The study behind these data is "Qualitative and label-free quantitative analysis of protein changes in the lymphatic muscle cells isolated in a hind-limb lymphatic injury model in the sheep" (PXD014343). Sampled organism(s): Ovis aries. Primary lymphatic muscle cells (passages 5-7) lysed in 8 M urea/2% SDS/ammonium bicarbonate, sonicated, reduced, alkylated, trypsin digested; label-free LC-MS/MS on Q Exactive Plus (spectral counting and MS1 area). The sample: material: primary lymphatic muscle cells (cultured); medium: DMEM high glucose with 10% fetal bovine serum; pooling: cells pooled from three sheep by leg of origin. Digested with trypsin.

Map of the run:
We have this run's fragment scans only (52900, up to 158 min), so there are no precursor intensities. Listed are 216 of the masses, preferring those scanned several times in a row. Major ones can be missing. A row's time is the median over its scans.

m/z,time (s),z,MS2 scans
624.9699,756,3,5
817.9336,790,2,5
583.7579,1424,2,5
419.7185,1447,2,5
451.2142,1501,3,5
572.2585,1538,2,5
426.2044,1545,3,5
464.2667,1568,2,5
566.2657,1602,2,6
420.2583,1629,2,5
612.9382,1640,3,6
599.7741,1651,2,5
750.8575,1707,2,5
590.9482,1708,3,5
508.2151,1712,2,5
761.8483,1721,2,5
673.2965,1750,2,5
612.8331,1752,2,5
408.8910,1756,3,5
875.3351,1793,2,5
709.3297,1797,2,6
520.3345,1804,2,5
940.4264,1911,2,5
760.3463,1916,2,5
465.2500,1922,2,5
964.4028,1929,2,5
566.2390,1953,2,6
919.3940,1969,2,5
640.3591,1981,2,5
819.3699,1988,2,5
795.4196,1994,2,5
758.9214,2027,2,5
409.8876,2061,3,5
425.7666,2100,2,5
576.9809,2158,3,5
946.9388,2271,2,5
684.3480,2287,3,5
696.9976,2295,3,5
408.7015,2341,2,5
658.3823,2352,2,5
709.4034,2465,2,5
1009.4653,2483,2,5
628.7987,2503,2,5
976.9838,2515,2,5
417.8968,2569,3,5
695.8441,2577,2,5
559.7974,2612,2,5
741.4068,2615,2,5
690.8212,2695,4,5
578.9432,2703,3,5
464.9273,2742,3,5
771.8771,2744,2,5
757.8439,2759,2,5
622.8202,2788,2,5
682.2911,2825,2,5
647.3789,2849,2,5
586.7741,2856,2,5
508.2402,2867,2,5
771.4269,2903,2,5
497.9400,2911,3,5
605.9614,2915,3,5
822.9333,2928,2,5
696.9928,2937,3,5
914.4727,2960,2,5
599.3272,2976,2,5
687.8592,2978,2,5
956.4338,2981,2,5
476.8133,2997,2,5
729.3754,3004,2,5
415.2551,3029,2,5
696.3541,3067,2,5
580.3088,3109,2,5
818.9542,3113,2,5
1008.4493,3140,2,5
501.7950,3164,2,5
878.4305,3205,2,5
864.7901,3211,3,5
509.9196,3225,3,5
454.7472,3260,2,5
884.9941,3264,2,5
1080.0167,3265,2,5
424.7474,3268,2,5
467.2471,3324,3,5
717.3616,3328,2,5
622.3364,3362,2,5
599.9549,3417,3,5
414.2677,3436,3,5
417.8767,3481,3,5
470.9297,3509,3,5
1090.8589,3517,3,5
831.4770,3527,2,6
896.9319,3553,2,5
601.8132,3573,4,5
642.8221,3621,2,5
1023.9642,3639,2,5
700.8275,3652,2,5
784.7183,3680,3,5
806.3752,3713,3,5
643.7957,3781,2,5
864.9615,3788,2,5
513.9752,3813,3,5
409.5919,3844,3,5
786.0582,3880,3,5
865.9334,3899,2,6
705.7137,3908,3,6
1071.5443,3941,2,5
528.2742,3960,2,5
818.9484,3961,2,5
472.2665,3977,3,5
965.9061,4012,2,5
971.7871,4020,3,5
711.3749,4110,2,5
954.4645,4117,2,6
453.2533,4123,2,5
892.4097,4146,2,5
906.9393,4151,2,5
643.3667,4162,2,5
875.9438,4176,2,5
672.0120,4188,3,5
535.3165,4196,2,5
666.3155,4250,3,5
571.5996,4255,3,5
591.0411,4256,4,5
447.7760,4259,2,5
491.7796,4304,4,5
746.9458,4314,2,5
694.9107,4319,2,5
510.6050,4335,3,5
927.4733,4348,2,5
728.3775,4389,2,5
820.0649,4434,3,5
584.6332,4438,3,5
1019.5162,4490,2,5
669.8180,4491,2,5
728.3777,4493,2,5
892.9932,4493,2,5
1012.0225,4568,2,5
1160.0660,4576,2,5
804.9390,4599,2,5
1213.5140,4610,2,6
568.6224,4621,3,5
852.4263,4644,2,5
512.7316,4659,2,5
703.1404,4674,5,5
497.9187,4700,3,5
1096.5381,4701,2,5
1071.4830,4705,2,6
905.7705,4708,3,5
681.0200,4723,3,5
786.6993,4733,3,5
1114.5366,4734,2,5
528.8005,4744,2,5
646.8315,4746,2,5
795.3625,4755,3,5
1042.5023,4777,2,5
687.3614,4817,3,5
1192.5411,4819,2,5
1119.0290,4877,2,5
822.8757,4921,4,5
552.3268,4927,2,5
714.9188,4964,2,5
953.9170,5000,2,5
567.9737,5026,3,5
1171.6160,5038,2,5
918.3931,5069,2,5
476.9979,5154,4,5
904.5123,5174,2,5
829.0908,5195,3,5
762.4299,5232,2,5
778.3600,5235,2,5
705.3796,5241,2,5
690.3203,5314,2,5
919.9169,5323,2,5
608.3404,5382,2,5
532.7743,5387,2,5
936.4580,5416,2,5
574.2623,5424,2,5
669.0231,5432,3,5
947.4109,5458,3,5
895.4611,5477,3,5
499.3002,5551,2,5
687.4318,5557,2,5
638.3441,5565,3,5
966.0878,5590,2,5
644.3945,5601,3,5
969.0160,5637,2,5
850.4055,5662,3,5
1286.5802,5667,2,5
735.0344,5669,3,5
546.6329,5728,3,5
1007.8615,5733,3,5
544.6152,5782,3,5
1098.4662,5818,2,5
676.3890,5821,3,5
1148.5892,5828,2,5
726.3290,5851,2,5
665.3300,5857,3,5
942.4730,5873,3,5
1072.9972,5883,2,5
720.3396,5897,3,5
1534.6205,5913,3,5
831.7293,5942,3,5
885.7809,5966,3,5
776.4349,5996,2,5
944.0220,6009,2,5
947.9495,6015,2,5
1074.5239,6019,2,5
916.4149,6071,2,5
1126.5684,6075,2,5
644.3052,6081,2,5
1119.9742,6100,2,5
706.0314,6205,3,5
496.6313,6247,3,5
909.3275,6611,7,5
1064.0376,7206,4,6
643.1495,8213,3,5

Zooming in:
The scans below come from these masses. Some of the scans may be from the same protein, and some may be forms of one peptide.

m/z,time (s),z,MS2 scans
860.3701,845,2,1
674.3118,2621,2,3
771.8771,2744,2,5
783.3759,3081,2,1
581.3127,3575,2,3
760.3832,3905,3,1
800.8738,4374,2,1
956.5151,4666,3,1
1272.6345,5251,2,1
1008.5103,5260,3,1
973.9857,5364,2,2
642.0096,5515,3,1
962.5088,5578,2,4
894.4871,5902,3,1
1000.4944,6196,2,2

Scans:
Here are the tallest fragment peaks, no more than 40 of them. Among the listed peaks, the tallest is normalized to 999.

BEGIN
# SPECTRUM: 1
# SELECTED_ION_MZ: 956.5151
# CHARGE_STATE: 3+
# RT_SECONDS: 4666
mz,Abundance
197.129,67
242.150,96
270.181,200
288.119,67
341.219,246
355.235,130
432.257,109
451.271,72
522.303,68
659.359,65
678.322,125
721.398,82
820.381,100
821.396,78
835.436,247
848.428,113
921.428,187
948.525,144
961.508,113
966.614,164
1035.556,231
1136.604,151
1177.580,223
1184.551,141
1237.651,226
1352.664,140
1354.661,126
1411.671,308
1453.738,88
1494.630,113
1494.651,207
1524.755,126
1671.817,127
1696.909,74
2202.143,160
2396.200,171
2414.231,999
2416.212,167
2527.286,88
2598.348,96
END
Likeliest peptide: VAVAIPDRPPDAVLTDTTSLNQAALYR
Assignment confidence: 0.99
Could also be: none found
Explained peaks: int(AVA) at 242.150, b3 at 270.181, b4 at 341.219, int(AVAI) at 355.235, y3 at 451.271, y4 at 522.303, int(PDRPPD) at 678.322, y6 at 721.398, y7 at 835.436, y8 at 948.525, y9 at 1035.556, y10 at 1136.604, y11 at 1237.651, y13 at 1453.738, y20 at 2202.143, y22-H2O at 2396.200, y22 at 2414.231, y24 at 2598.348
Further peaks fit a co-eluting peptide: KLFIGGLSFETTDESLR/2 at m/z 957.00, with y7 at 821.396, y13 at 1411.671, y14 at 1524.755, y15 at 1671.817

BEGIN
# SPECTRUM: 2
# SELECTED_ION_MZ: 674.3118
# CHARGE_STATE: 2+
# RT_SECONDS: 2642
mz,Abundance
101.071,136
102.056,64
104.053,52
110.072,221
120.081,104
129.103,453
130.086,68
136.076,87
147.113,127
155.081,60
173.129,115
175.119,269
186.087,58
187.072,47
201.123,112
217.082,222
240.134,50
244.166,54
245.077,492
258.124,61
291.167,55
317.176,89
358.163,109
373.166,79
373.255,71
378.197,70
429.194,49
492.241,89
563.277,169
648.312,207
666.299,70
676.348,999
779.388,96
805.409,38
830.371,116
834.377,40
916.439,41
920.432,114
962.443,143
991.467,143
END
Likeliest peptide: AWQGAADGGLMDR
Assignment confidence: 0.90
Could also be: none found
Explained peaks: Imm-Q at 101.071, Imm-M at 104.053, y1 at 175.119, b2 at 258.124, y7-H2O²⁺ at 373.166, y6 at 648.312, y8 at 834.377, y10 at 962.443

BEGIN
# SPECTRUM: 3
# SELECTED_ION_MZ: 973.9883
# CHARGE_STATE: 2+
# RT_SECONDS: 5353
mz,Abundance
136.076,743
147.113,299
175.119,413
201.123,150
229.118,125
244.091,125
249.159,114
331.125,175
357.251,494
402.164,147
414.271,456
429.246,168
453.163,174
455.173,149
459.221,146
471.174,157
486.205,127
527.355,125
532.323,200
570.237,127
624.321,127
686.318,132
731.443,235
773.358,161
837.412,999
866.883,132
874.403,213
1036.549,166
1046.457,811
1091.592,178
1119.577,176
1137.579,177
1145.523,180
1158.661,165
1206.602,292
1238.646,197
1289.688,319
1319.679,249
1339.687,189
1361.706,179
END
Likeliest peptide: DSQAQQMAENLGFLGPLK
Assignment confidence: 0.99
Could also be: none found
Explained peaks: y1 at 147.113, b3 at 331.125, y3 at 357.251, b4 at 402.164, y4 at 414.271, y5 at 527.355, y7 at 731.443, y11 at 1158.661, y12 at 1289.688

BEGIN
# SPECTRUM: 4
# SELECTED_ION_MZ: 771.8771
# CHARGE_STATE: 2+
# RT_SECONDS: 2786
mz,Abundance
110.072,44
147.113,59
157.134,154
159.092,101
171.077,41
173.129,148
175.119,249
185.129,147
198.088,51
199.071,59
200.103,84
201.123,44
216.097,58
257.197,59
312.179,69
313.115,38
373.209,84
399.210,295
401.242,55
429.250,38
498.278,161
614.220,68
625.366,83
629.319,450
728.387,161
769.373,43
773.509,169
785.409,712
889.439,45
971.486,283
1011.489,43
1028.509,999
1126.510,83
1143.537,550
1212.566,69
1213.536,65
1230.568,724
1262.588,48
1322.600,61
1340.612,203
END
Likeliest peptide: unidentified

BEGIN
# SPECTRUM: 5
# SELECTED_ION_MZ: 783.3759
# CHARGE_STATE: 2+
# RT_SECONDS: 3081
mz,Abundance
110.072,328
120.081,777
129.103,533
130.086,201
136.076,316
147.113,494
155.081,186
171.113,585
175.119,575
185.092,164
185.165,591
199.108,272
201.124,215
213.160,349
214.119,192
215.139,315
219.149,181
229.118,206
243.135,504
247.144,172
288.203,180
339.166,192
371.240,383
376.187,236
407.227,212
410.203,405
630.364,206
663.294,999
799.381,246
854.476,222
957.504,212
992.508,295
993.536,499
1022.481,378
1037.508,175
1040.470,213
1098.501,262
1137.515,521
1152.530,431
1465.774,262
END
Likeliest peptide: LVTDPTFEPC[Carbamidomethyl]QMK
Assignment confidence: 0.90
Could also be: none found
Explained peaks: Imm-F at 120.081, y1-H2O at 129.103, y1-NH3 at 130.086, y1 at 147.113, a2 at 185.165, b2 at 213.160, y5 at 663.294, y8 at 1040.470, y9 at 1137.515

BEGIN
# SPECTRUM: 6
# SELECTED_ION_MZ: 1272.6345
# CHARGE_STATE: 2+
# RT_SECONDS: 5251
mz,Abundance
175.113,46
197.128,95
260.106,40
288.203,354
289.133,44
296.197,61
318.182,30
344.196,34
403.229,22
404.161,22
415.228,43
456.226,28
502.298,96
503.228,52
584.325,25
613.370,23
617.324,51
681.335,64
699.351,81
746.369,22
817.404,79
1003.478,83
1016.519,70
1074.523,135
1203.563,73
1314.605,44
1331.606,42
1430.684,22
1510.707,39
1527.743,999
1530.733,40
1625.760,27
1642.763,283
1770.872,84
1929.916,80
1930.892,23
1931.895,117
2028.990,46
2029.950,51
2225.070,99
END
Likeliest peptide: not identified

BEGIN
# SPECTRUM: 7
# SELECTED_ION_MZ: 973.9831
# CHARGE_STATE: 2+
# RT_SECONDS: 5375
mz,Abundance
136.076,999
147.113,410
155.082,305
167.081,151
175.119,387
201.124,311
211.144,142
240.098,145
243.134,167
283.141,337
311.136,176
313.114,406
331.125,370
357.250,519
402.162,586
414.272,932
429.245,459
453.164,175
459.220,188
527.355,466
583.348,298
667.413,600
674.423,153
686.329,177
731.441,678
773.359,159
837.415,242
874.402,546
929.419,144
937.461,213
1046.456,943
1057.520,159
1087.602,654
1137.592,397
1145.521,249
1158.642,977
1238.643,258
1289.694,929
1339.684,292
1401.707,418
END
The same precursor as scan 3 and at about the same time. Shared peaks include that scan's b4, y1, y3, y4, y5, y7, y11 and y12.
Likeliest peptide: DSQAQQMAENLGFLGPLK
Assignment confidence: 0.99
Could also be: none found
Explained peaks: y1 at 147.113, int(GP) at 155.082, int(PL) at 211.144, b3-H2O at 313.114, b3 at 331.125, y3 at 357.250, b4 at 402.162, y4 at 414.272, y5 at 527.355, y6 at 674.423, y7 at 731.441, y11 at 1158.642, y12 at 1289.694

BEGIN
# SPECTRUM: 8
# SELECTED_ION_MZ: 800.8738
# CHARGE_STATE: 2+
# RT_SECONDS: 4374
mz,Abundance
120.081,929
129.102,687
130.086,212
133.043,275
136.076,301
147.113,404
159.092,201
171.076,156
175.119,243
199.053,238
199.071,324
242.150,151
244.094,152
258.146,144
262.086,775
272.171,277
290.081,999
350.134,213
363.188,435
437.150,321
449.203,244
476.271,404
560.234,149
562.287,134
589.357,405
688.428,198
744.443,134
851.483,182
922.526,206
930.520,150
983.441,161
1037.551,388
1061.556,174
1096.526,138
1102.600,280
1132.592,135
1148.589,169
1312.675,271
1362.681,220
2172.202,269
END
Likeliest peptide: no confident match
Seems to contain ions of: C[Carbamidomethyl]EFQDAYVLLSEK/2 at m/z 801.38, with y1 at 147.113, b2 at 290.081, y3 at 363.188, b3 at 437.150, y4 at 476.271, y5 at 589.357, y6 at 688.428, y7 at 851.483, y8 at 922.526, y9 at 1037.551, y11 at 1312.675

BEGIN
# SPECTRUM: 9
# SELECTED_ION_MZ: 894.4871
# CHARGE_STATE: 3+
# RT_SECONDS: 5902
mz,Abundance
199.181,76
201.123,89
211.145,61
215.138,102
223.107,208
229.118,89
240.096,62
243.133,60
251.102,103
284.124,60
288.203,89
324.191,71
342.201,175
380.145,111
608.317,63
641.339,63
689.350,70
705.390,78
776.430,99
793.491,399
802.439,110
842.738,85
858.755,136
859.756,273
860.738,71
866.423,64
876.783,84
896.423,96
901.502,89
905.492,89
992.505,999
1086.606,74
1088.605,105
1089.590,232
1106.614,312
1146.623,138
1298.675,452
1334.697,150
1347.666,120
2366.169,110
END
Likeliest peptide: LRPALLEPSEIQGMGALEATSWALK
Assignment confidence: 0.90
Could also be: none found
Explained peaks: y6 at 705.390, y7 at 776.430, b7 at 793.491, b10-H2O at 1088.605, y10 at 1089.590, b10 at 1106.614, y11 at 1146.623, y13 at 1334.697

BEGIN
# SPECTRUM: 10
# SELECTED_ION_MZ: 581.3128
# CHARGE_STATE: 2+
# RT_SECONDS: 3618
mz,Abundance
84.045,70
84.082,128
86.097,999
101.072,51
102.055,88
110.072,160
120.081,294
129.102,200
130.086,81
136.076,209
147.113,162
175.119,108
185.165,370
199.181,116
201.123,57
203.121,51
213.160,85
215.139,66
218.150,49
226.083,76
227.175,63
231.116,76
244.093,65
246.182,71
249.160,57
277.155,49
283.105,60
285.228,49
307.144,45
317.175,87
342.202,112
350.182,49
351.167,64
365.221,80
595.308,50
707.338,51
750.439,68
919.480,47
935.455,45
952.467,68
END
Likeliest peptide: ILDILGETC[Carbamidomethyl]K
Assignment confidence: 0.99
Could also be: none found
Explained peaks: Imm-E-H2O at 84.045, Imm-K-NH3 at 84.082, Imm-L/I at 86.097, Imm-E at 102.055, y1-H2O at 129.102, y1-NH3 at 130.086, y1 at 147.113, a2 at 199.181, b2 at 227.175, y2 at 307.144, b3 at 342.202, y6 at 707.338, y8 at 935.455

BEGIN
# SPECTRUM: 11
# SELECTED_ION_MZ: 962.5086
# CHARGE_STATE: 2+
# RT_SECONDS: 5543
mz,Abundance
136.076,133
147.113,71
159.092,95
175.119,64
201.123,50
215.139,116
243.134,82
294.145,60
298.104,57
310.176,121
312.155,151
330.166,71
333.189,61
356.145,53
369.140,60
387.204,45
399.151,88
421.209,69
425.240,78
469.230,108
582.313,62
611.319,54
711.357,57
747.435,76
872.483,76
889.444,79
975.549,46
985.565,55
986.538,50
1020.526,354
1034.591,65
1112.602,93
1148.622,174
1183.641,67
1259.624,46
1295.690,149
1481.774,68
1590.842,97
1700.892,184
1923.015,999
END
Likeliest peptide: EISLWFKPEELIEYK
Assignment confidence: 0.99
Could also be: none found
Explained peaks: Imm-Y at 136.076, y1 at 147.113, Imm-W at 159.092, int(IS) at 201.123, a2 at 215.139, b2 at 243.134, y2 at 310.176, b3-H2O at 312.155, b3 at 330.166, int(PEE) at 356.145, int(SLW) at 387.204, y3-H2O at 421.209, b4-H2O at 425.240, int(PEEL) at 469.230, int(PEELI) at 582.313, b5-H2O at 611.319, int(PEELIE) at 711.357, y8 at 1020.526, y9 at 1148.622, b10 at 1259.624, y10 at 1295.690, y11 at 1481.774

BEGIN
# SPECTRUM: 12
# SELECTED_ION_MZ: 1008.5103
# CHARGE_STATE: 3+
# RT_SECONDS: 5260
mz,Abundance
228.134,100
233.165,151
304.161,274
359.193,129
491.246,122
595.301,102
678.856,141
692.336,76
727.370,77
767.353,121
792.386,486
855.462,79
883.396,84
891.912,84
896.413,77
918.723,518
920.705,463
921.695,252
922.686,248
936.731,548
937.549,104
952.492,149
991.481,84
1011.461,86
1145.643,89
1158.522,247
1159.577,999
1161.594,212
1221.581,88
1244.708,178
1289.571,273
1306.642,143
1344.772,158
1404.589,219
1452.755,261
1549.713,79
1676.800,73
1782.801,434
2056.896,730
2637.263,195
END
Likeliest peptide: LLIQHPLDSQVVMNEFPAAQPLYDER
Assignment confidence: 0.90
Could also be: none found
Explained peaks: y2 at 304.161, y6 at 792.386, y8 at 991.481, b10 at 1145.643, y10 at 1159.577, b11 at 1244.708, y11 at 1306.642, y13 at 1549.713
Further peaks fit a co-eluting peptide: FKLPPGEYIVVPSTFEPNKDGDFC[Carbamidomethyl]IR/3 at m/z 1009.18, with y4 at 595.301, y6 at 767.353, y15 at 1782.801, y23 at 2637.263

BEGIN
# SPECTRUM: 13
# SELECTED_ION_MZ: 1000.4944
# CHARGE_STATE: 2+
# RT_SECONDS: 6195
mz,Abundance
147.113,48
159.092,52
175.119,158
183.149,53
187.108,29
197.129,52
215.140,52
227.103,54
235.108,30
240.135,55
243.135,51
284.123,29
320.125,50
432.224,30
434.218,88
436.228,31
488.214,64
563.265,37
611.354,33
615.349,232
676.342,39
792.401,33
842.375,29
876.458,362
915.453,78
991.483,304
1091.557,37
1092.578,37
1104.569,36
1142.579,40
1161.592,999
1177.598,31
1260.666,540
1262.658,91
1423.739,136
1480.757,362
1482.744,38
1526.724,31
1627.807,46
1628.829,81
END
Likeliest peptide: ASVDFGYVGIDSILEQMR
Assignment confidence: 0.99
Could also be: none found
Explained peaks: y1 at 175.119, int(SV) at 187.108, int(LE-CO) at 215.140, b3-H2O at 240.135, int(LE) at 243.135, int(DFG) at 320.125, y3 at 434.218, y4 at 563.265, y5 at 676.342, y7 at 876.458, y8 at 991.483, y9 at 1104.569, y10 at 1161.592, y11 at 1260.666, y12 at 1423.739, y13 at 1480.757, y14 at 1627.807

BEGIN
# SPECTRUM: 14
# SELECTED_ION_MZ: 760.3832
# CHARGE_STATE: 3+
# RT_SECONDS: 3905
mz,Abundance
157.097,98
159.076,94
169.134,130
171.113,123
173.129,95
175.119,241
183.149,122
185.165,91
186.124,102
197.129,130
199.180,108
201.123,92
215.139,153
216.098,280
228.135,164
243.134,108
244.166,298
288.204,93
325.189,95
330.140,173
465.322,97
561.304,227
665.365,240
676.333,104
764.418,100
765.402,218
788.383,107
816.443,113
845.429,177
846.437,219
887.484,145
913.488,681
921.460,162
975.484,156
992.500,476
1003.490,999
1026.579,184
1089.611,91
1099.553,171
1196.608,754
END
Likeliest peptide: GLELQAQQSQPPDASC[Carbamidomethyl]LPALR
Assignment confidence: 0.90
Could also be: none found
Explained peaks: b2 at 171.113, y1 at 175.119, y2 at 288.204, y7 at 816.443, y8 at 887.484, y10 at 1099.553, y11 at 1196.608

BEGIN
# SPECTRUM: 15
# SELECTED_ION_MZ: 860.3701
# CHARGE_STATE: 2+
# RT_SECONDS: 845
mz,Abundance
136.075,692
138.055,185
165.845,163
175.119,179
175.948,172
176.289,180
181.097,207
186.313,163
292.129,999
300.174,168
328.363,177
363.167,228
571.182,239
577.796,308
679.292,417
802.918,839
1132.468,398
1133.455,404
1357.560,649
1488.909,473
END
Likeliest peptide: YQAPQGC[Carbamidomethyl]SGVHEC[Carbamidomethyl]AR
Assignment confidence: 0.90
Could also be: none found
Explained peaks: Imm-Y at 136.075, y1 at 175.119, b2 at 292.129, b3 at 363.167, y12²⁺ at 679.292, y10 at 1132.468

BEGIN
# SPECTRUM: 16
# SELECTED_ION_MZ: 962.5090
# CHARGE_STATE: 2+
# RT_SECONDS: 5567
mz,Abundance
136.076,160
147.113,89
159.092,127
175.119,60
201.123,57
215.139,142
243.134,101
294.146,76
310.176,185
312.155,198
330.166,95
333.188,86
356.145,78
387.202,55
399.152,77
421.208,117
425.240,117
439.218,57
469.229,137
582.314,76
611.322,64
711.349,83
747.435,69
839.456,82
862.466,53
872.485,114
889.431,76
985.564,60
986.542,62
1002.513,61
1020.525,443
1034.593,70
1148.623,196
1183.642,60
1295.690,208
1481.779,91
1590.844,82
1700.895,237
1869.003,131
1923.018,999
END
Same precursor as scan 11 and at about the same time. Recurring here: scan 11's b2, b3, y1, y2, y8, y9, y10 and y11.
Likeliest peptide: EISLWFKPEELIEYK
Assignment confidence: 0.99
Could also be: none found
Explained peaks: Imm-Y at 136.076, y1 at 147.113, Imm-W at 159.092, int(IS) at 201.123, a2 at 215.139, b2 at 243.134, y2 at 310.176, b3-H2O at 312.155, b3 at 330.166, int(PEE) at 356.145, int(SLW) at 387.202, y3-H2O at 421.208, b4-H2O at 425.240, y3 at 439.218, int(PEEL) at 469.229, int(PEELI) at 582.314, b5-H2O at 611.322, y8-H2O at 1002.513, y8 at 1020.525, y9 at 1148.623, y10 at 1295.690, y11 at 1481.779

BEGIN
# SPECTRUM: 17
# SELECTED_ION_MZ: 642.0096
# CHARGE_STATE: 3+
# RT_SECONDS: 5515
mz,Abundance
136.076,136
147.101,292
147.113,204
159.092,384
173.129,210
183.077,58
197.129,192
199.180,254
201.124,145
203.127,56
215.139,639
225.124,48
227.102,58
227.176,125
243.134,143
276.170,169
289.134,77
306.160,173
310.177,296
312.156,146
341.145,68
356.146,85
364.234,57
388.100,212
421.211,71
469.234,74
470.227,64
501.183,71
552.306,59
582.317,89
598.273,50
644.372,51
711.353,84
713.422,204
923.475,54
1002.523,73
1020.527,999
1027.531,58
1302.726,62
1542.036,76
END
Same neutral mass as scan 16, in a different charge state. Recurring here: that scan's b2, y1, y2 and y8.
Likeliest peptide: EISLWFKPEELIEYK
Assignment confidence: 0.90
Could also be: none found
Explained peaks: Imm-Y at 136.076, y1 at 147.113, Imm-W at 159.092, int(IS-CO) at 173.129, int(LI-CO) at 199.180, int(IS) at 201.124, a2 at 215.139, b2-H2O at 225.124, int(PE) at 227.102, int(LI) at 227.176, b2 at 243.134, int(FK) at 276.170, y2 at 310.177, b3-H2O at 312.156, int(PEE) at 356.146, y3-H2O at 421.211, y4 at 552.306, int(PEELI) at 582.317, int(PEELIE) at 711.353, y7 at 923.475, y8-H2O at 1002.523, y8 at 1020.527

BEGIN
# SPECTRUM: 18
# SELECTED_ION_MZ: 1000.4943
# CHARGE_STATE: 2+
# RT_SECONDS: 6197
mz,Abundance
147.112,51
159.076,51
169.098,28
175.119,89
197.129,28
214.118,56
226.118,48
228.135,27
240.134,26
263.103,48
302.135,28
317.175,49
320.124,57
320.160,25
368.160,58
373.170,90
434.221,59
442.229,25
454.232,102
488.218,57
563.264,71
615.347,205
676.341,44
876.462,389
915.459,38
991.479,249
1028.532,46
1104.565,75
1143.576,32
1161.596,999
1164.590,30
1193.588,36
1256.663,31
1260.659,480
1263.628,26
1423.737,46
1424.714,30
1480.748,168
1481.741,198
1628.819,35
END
Same precursor as scan 13 and at about the same time. The peaks in common include scan 13's y5, y7, y8, y9, y10, y11, y12 and y13.
Likeliest peptide: ASVDFGYVGIDSILEQMR
Assignment confidence: 0.99
Could also be: none found
Explained peaks: b2 at 159.076, y1 at 175.119, b3-H2O at 240.134, int(DF) at 263.103, int(SVD) at 302.135, int(DFG) at 320.124, int(GYV) at 320.160, int(FGY) at 368.160, b4 at 373.170, y3 at 434.221, y4 at 563.264, y5 at 676.341, y7 at 876.462, y8 at 991.479, y9 at 1104.565, y10-H2O at 1143.576, y10 at 1161.596, y11 at 1260.659, y12 at 1423.737, y13 at 1480.748, y13+i at 1481.741

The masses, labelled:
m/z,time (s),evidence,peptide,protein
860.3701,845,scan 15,YQAPQGC[Carbamidomethyl]SGVHEC[Carbamidomethyl]AR,Pre-B-cell leukemia transcription factor-interacting protein 1 (A0A836APS2)
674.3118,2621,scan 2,AWQGAADGGLMDR,Uncharacterized protein (A0A6P7E3D1)
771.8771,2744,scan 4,unlabelled,-
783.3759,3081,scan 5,LVTDPTFEPC[Carbamidomethyl]QMK,PITRM1
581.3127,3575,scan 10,ILDILGETC[Carbamidomethyl]K,Uncharacterized protein (A0A6P7E3D1)
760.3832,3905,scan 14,GLELQAQQSQPPDASC[Carbamidomethyl]LPALR,PITRM1
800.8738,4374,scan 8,unlabelled,-
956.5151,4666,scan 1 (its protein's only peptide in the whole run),VAVAIPDRPPDAVLTDTTSLNQAALYR,HSD17B4 (rests on one peptide)
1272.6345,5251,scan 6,unlabelled,-
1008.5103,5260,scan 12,LLIQHPLDSQVVMNEFPAAQPLYDER,DIAPH2
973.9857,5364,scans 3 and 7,DSQAQQMAENLGFLGPLK,SUCLG2
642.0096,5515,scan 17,EISLWFKPEELIEYK,Nucleoside diphosphate kinase (A0A835ZYB4)
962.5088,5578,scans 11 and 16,EISLWFKPEELIEYK,Nucleoside diphosphate kinase (A0A835ZYB4)
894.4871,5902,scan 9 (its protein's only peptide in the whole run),LRPALLEPSEIQGMGALEATSWALK,MICAL1 (rests on one peptide)
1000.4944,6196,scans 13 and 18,ASVDFGYVGIDSILEQMR,SEPTIN9

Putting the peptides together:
- Scans 2 and 10: 2 peptides of Uncharacterized protein (JEQ12_016440, A0A6P7E3D1). These scans cover residues 215-224 and 1527-1539 of its 1596 residues.
- Scans 5 and 14: 2 peptides of Pitrilysin metallopeptidase 1 (PITRM1, A0AC11B6G7). These scans cover residues 543-563 and 838-850 of its 1035 residues.